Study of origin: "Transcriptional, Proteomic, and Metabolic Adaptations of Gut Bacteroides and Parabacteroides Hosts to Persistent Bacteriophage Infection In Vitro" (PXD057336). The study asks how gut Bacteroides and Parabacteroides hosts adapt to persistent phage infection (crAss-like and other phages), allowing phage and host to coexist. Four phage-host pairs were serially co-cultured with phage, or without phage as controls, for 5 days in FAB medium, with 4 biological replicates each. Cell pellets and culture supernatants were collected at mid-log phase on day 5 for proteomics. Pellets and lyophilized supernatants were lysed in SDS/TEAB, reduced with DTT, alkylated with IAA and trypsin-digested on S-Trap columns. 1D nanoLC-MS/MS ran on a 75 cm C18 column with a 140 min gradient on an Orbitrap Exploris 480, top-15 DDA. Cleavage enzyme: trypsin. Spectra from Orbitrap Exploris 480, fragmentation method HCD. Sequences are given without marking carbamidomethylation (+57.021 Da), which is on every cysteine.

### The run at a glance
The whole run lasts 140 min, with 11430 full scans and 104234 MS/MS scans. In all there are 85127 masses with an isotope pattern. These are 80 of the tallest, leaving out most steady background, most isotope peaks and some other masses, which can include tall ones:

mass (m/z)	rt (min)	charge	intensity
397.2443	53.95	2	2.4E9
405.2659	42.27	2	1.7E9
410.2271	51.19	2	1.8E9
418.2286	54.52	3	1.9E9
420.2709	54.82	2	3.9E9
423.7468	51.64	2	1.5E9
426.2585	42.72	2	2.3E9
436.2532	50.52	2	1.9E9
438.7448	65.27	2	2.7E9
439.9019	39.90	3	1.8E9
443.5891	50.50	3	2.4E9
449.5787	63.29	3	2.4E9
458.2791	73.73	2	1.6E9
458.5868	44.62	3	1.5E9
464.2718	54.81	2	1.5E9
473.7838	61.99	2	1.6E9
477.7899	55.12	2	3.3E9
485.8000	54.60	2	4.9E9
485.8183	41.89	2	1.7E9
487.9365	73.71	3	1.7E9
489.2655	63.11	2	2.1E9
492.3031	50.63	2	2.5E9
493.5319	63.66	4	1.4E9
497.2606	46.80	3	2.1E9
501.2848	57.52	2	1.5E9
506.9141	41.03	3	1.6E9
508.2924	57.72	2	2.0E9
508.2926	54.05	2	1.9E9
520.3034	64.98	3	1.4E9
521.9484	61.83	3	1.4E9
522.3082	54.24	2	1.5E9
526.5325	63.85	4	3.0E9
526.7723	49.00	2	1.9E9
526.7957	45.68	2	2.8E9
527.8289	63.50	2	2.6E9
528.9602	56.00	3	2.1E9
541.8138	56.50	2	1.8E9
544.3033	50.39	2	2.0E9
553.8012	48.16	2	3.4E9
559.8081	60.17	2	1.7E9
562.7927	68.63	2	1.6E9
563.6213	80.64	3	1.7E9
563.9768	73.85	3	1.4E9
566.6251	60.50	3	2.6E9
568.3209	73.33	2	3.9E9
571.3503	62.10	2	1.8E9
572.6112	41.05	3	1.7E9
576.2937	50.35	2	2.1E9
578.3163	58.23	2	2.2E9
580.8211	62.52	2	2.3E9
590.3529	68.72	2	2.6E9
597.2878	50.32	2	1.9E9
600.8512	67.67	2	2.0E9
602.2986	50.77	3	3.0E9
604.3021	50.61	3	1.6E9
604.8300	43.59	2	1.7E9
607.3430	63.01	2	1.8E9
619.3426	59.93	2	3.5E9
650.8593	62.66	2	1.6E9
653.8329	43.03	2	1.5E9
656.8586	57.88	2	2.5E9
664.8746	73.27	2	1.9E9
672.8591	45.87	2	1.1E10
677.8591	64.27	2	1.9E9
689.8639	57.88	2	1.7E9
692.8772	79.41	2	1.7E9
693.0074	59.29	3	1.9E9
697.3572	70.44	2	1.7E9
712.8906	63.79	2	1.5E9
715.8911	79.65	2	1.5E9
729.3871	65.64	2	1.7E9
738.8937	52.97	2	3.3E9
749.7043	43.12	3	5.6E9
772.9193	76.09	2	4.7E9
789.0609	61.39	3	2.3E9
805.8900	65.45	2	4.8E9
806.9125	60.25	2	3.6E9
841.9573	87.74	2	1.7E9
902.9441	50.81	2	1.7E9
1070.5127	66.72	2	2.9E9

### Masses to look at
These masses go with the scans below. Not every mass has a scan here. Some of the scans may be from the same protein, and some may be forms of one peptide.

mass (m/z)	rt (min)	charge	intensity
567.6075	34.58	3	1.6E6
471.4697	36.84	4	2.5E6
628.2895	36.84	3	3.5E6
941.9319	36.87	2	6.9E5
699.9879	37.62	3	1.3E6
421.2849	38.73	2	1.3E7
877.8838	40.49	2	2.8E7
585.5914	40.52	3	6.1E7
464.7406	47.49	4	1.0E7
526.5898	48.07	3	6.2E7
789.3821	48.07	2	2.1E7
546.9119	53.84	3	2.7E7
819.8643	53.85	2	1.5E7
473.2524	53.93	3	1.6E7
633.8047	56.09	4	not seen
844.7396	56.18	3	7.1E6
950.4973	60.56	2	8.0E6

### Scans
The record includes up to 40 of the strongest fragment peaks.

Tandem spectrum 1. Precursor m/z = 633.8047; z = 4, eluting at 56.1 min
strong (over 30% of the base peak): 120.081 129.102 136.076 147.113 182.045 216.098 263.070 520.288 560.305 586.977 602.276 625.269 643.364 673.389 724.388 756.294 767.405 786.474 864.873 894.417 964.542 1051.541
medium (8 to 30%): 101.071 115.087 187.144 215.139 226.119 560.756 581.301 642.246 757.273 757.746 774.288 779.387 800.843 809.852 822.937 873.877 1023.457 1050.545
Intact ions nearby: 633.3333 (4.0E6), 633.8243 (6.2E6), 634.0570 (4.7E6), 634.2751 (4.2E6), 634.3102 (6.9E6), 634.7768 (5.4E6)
Marked peaks:
y1	147.11
y5	560.31
y6	673.39
y7	786.47
y13++	767.41
y15+++	586.98
b13++	809.85
b14++	873.88
y1-H2O	129.10
b6-H2O	756.29
b6-NH3	757.27
b13-H2O++	800.84
b14-H2O++	864.87
imm. Q	101.07
imm. Y	136.08
Top candidate: EYTHENPQANRDYQLIENGIK (90%)

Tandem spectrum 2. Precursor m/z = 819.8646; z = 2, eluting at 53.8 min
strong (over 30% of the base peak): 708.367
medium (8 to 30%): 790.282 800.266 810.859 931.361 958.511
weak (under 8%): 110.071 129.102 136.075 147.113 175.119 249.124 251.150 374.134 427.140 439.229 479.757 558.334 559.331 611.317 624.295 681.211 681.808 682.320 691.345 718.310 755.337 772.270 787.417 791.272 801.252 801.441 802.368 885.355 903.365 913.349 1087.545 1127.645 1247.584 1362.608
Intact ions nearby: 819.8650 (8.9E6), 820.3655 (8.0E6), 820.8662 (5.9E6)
Marked peaks:
y1	175.12
y3	439.23
y5	611.32
y6	708.37
y8	958.51
y8++	479.76
y9	1087.55
y10	1247.58
y10++	624.30
y11	1362.61
y11++	681.81
y12++	755.34
b5	681.21
b7	931.36
y6-NH3	691.35
b3-H2O	374.13
b6-H2O	800.27
b7-H2O	913.35
a2	249.12
a7	903.37
p-H2O++	810.86
internal HI	251.15
internal CEH	427.14
imm. H	110.07
imm. Y	136.08
Top candidate: EFDCEHIPATTYR (99%)

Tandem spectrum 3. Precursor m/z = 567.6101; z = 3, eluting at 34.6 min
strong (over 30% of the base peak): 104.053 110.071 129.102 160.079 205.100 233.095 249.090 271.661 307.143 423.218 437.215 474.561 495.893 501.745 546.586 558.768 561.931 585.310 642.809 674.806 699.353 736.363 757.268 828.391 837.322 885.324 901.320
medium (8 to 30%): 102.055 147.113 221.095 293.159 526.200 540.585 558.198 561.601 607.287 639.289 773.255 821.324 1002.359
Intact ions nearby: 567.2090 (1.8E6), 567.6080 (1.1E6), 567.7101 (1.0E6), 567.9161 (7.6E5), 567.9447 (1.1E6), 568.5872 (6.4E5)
Marked peaks:
y5	585.31
y5++	293.16
y6	699.35
y7	828.39
b6	736.36
b7++	437.22
b10++	607.29
p-H2O+++	561.60
p-NH3+++	561.93
imm. E	102.06
imm. H	110.07
Top candidate: SVREYTHENPQANR (90%)

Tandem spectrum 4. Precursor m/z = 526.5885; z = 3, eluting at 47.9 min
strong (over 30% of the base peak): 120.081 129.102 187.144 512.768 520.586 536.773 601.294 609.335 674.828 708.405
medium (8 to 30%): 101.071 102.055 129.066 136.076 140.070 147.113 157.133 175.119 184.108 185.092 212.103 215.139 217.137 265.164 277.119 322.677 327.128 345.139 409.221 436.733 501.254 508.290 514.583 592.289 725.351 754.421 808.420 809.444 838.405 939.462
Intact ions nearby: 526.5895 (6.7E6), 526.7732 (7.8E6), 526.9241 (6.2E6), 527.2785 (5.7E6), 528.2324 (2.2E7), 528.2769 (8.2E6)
Marked peaks:
y1	175.12
y4++	265.16
y5++	322.68
y7++	436.73
y8++	501.25
y9++	536.77
y10++	601.29
y11++	674.83
y12++	725.35
y10-H2O++	592.29
b2-H2O	212.10
a1	101.07
p-H2O+++	520.59
internal FE	277.12
imm. E	102.06
imm. F	120.08
Top candidate: QTFEAEVEDRTPR (99%)
Further peaks fit a co-eluting peptide: AGDTVTVAYR [z=2] - b2 129.07, b4 345.14, y3 409.22, y4 508.29, y5 609.34, y6 708.41

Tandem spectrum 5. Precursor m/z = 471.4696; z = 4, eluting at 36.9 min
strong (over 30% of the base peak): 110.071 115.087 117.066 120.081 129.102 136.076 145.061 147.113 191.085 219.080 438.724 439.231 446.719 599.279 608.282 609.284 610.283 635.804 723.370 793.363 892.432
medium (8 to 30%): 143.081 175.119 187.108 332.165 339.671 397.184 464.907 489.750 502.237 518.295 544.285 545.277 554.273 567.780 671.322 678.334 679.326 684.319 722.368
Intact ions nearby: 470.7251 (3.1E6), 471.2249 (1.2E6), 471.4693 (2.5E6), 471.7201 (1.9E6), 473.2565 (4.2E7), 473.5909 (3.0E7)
Marked peaks:
y1	147.11
y5	678.33
y5++	339.67
y6	793.36
y6++	397.18
y7	892.43
y7++	446.72
y11++	684.32
y12+++	502.24
y15+++	599.28
b2	145.06
y1-H2O	129.10
y9-NH3++	545.28
a2	117.07
imm. H	110.07
imm. Y	136.08
Top candidate: SGAYHCTTIVDCNTRK (99%)

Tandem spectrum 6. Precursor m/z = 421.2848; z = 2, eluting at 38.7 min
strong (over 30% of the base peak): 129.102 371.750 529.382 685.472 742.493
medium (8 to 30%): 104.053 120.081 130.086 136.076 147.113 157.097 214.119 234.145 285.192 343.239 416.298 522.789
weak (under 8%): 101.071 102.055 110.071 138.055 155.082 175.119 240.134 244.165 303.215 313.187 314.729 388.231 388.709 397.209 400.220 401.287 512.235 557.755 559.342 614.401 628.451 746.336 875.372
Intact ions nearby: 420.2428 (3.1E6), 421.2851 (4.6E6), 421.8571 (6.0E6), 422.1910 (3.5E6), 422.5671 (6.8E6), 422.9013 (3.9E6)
Marked peaks:
y1	147.11
y2	303.22
y3	416.30
y4	529.38
y5	628.45
y5++	314.73
y6	685.47
y6++	343.24
y7	742.49
y7++	371.75
b2	157.10
b3	214.12
b4	313.19
y1-NH3	130.09
a2	129.10
a4	285.19
Top candidate: VGGVILRK (99%)
Further peaks fit a co-eluting peptide: MEKESFDYSK [z=3] - y2 234.15, y3 397.21, y4 512.24, y6 746.34, y7 875.37

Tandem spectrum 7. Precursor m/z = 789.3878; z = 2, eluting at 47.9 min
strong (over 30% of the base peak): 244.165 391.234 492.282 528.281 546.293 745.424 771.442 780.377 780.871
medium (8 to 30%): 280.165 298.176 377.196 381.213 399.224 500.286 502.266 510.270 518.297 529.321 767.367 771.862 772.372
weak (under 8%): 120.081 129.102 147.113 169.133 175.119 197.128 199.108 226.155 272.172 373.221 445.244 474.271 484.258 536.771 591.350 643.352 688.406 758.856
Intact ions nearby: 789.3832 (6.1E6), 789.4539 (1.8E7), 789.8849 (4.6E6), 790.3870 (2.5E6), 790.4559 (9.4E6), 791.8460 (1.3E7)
Marked peaks:
y1	175.12
y2	272.17
y3	373.22
y4	529.32
y9++	536.77
p-H2O++	780.38
p-NH3++	780.87
imm. F	120.08
Top candidate: QTFEAEVEDRTPR (90%)

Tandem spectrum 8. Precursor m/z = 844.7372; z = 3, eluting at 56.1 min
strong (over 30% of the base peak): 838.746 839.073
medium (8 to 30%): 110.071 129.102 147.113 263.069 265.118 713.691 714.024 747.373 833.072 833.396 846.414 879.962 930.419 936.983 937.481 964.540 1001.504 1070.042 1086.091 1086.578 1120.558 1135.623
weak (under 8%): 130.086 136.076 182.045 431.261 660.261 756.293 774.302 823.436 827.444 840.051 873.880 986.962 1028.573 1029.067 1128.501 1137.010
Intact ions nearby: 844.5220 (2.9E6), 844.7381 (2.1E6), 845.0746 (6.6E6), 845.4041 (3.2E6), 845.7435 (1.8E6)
Marked peaks:
y1	147.11
y4	431.26
y15++	879.96
y16++	936.98
y17++	1001.50
y18++	1070.04
y18+++	713.69
y19++	1120.56
y19+++	747.37
b5	660.26
b6	774.30
b14++	873.88
b15++	930.42
b16++	986.96
b19++	1137.01
y1-H2O	129.10
y1-NH3	130.09
b6-H2O	756.29
b19-NH3++	1128.50
a2	265.12
p-H2O+++	838.75
p-NH3+++	839.07
imm. H	110.07
imm. Y	136.08
y18+++ iso1	714.02
y16++ iso1	937.48
Top candidate: EYTHENPQANRDYQLIENGIK (90%)

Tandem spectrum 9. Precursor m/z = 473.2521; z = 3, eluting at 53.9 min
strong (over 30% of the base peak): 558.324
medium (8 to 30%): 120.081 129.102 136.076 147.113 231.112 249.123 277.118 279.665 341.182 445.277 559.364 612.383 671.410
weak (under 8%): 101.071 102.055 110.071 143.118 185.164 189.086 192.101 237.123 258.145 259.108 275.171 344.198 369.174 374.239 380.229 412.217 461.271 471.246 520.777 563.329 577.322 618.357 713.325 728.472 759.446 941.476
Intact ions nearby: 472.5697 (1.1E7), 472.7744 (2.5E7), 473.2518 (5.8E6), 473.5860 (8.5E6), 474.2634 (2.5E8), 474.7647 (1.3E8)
Marked peaks:
y6	618.36
y9	941.48
y9++	471.25
y10++	520.78
y11++	577.32
a2	237.12
imm. H	110.07
imm. Y	136.08
Top candidate: YTLVDAHSATALR (90%)

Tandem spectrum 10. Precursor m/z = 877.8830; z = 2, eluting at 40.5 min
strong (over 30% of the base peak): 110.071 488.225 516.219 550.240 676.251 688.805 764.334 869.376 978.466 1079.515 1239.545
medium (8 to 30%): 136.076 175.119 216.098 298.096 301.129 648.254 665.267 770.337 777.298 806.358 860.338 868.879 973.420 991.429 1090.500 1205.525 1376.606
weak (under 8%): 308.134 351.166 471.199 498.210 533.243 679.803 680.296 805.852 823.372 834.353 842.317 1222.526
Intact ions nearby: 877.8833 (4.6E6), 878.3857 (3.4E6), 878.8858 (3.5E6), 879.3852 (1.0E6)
Compared with scan 5, the neutral mass is about 128.10 Da lighter. Moved by the same mass: that scan's y5 to 550.24 (y4 here), y6 to 665.27 (y5 here), y7 to 764.33 (y6 here).
Marked peaks:
y1	175.12
y4	550.24
y5	665.27
y6	764.33
y8	978.47
y9	1079.52
y10	1239.55
y11	1376.61
y11++	688.81
y12++	770.34
y13++	805.85
b3	216.10
b5	516.22
b6	676.25
b7	777.30
b9	991.43
b10	1090.50
b11	1205.53
y10-NH3	1222.53
y11-H2O++	679.80
y11-NH3++	680.30
b5-H2O	498.21
b8-H2O	860.34
b9-H2O	973.42
a5	488.23
a6	648.25
p-H2O++	868.88
p-NH3++	869.38
internal HC	298.10
internal YH	301.13
imm. H	110.07
imm. Y	136.08
y13++ iso1	806.36
Top candidate: SGAYHCTTIVDCNTR (99%)

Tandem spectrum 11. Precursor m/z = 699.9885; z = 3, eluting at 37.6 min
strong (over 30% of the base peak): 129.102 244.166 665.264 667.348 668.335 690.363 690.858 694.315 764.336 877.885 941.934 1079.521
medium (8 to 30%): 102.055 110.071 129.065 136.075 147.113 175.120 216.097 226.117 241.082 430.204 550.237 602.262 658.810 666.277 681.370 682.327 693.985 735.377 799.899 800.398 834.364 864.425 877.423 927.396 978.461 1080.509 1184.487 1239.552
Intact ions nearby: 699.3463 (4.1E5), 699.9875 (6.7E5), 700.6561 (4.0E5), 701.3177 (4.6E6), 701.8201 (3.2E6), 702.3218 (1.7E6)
Against scan 10, the neutral mass is about 343.19 Da heavier. Recurring here: that scan's y1, y4, y5, y6, y8, y9 and y10. Shifted by that mass, divided by the ion's charge: that scan's y12++ to 941.93 (y16++ here).
Marked peaks:
y1	175.12
y4	550.24
y5	665.26
y6	764.34
y7	877.42
y8	978.46
y9	1079.52
y10	1239.55
y14++	834.36
y15++	877.89
y16++	941.93
b2	216.10
b8++	430.20
b11-H2O++	602.26
b12-H2O++	658.81
p-H2O+++	693.99
p-NH3+++	694.32
internal GA	129.07
imm. H	110.07
imm. Y	136.08
Top candidate: TNKSGAYHCTTIVDCNTR (99%)

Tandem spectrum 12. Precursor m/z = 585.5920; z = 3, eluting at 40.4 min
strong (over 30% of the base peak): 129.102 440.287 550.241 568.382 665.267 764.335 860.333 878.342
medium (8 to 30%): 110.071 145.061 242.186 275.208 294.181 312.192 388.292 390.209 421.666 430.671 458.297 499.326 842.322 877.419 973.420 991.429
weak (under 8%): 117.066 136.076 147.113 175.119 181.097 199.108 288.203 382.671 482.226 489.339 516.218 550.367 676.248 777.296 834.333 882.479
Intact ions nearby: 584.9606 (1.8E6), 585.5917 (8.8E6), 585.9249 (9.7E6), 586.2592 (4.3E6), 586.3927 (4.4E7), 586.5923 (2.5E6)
Same neutral mass as scan 10, at another charge and at about the same time. Recurring here: that scan's b5, b6, b7, b9, y1, y4, y5 and y6.
Marked peaks:
y1	175.12
y3	390.21
y4	550.24
y5	665.27
y6	764.34
y6++	382.67
y7	877.42
b2	145.06
b5	516.22
b6	676.25
b7	777.30
b8	878.34
b9	991.43
b8-H2O	860.33
b8-H2O++	430.67
b9-H2O	973.42
a2	117.07
imm. H	110.07
imm. Y	136.08
Top candidate: SGAYHCTTIVDCNTR (99%)

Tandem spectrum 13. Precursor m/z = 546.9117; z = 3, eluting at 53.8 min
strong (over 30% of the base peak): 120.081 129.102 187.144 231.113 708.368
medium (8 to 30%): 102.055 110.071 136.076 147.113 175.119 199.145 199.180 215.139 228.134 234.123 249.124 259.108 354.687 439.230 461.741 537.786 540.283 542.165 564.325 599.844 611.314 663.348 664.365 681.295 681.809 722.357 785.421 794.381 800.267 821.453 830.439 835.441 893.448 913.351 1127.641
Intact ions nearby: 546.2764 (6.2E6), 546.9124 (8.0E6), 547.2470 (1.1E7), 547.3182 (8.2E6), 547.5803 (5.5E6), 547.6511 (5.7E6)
The same neutral mass as scan 2, in a different charge state and at about the same time. The peaks in common include that scan's y1, y3, y5, y6 and y11++.
Marked peaks:
y1	175.12
y3	439.23
y4	540.28
y5	611.31
y6	708.37
y6++	354.69
y7	821.45
y11++	681.81
b2-H2O	259.11
b6-H2O	800.27
b7-H2O	913.35
a1	102.06
a2	249.12
internal DCEH	542.17
imm. H	110.07
imm. F	120.08
imm. Y	136.08
Top candidate: EFDCEHIPATTYR (99%)

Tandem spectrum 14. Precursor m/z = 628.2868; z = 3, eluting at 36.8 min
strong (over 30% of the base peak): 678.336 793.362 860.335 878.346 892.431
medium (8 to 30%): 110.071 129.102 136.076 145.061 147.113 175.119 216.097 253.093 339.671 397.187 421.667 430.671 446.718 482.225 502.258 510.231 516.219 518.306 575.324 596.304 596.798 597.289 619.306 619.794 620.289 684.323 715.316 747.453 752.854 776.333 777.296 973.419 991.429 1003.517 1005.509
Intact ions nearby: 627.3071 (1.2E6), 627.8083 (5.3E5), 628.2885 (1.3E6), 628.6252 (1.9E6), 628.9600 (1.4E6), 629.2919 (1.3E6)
Same neutral mass as scan 5, in a different charge state and at about the same time. Shared peaks include that scan's y1, y5, y5++, y6, y6++, y7, y7++ and y11++.
Marked peaks:
y1	147.11
y4	518.31
y5	678.34
y5++	339.67
y6	793.36
y6++	397.19
y7	892.43
y7++	446.72
y8	1005.51
y11++	684.32
y12++	752.85
b2	145.06
b3	216.10
b5	516.22
b7	777.30
b8	878.35
b9	991.43
y1-H2O	129.10
y6-NH3	776.33
b8-H2O	860.34
b8-H2O++	430.67
b9-H2O	973.42
imm. H	110.07
imm. Y	136.08
Top candidate: SGAYHCTTIVDCNTRK (99%)

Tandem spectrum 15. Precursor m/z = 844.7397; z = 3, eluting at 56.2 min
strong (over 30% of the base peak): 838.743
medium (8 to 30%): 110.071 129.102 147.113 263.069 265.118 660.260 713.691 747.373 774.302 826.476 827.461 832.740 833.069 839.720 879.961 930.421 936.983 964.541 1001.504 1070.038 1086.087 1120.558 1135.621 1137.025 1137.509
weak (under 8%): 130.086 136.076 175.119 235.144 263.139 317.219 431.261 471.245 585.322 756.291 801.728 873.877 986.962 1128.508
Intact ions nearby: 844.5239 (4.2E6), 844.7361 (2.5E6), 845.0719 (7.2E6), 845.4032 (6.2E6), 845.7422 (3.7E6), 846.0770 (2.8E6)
Same precursor as scan 8 and at about the same time. Shared peaks include scan 8's y4, y15++, y16++, y17++, y18++, y18+++, y19++ and y19+++.
Marked peaks:
y1	147.11
y3	317.22
y4	431.26
y15++	879.96
y16++	936.98
y17++	1001.50
y18++	1070.04
y18+++	713.69
y19++	1120.56
y19+++	747.37
y20+++	801.73
b5	660.26
b6	774.30
b14++	873.88
b15++	930.42
b16++	986.96
b19++	1137.03
y1-H2O	129.10
y1-NH3	130.09
b6-H2O	756.29
b19-NH3++	1128.51
a2	265.12
p-H2O+++	838.74
imm. H	110.07
imm. Y	136.08
Top candidate: EYTHENPQANRDYQLIENGIK (99%)

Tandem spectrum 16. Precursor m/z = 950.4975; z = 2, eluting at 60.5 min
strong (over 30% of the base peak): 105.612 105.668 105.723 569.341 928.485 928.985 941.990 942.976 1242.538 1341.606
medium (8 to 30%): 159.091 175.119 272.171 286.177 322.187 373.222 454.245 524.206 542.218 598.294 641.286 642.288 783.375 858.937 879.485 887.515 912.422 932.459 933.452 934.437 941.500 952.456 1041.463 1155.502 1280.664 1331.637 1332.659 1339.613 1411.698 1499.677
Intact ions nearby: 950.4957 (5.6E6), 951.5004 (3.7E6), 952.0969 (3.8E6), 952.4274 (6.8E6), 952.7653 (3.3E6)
Marked peaks:
y1	175.12
y2	272.17
y3	373.22
y5	569.34
b3	286.18
b12	1331.64
y8-NH3	879.49
y12-NH3	1280.66
b4-H2O	454.25
b13-NH3	1411.70
p-H2O++	941.50
p-NH3++	941.99
imm. W	159.09
Top candidate: AITWMNSTVNGRPVTPR (90%)
Further peaks fit a co-eluting peptide: ESGQGTVSNEEGQFEFR [z=2] - y2 322.19, y4 598.29, y6 783.38, y7 912.42, y8 1041.46, y9 1155.50, y10 1242.54, y11 1341.61, y13 1499.68

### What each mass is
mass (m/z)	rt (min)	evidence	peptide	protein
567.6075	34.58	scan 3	SVREYTHENPQANR	4-alpha-glucanotransferase (A0AAQ0LM01)
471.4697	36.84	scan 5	SGAYHCTTIVDCNTRK	4-alpha-glucanotransferase (A0AAQ0LM01)
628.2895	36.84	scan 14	SGAYHCTTIVDCNTRK	4-alpha-glucanotransferase (A0AAQ0LM01)
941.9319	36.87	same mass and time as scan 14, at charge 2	SGAYHCTTIVDCNTRK	4-alpha-glucanotransferase (A0AAQ0LM01)
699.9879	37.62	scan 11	TNKSGAYHCTTIVDCNTR	4-alpha-glucanotransferase (A0AAQ0LM01)
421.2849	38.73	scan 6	VGGVILRK	4-alpha-glucanotransferase (A0AAQ0LM01)
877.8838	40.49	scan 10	SGAYHCTTIVDCNTR	4-alpha-glucanotransferase (A0AAQ0LM01)
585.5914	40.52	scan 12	SGAYHCTTIVDCNTR	4-alpha-glucanotransferase (A0AAQ0LM01)
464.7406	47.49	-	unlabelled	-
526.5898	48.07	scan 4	QTFEAEVEDRTPR	4-alpha-glucanotransferase (A0AAQ0LM01)
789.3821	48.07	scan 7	QTFEAEVEDRTPR	4-alpha-glucanotransferase (A0AAQ0LM01)
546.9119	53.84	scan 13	EFDCEHIPATTYR	4-alpha-glucanotransferase (A0AAQ0LM01)
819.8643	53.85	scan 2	EFDCEHIPATTYR	4-alpha-glucanotransferase (A0AAQ0LM01)
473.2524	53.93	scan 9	YTLVDAHSATALR	4-alpha-glucanotransferase (A0AAQ0LM01)
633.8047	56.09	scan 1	EYTHENPQANRDYQLIENGIK	4-alpha-glucanotransferase (A0AAQ0LM01)
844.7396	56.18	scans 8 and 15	EYTHENPQANRDYQLIENGIK	4-alpha-glucanotransferase (A0AAQ0LM01)
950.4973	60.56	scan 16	AITWMNSTVNGRPVTPR	4-alpha-glucanotransferase (A0AAQ0LM01)

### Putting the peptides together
- Scans 1, 2, 3, 4, 5, 6, 7, 8, 9, 10, 11, 12, 13, 14, 15 and 16: 10 peptides of 4-alpha-glucanotransferase (DWX27_15065, A0AAQ0LM01, Bacteroides intestinalis). These scans cover residues 25-43, 99-119, 134-146, 155-178, 256-268 and 414-430 of its 646 residues.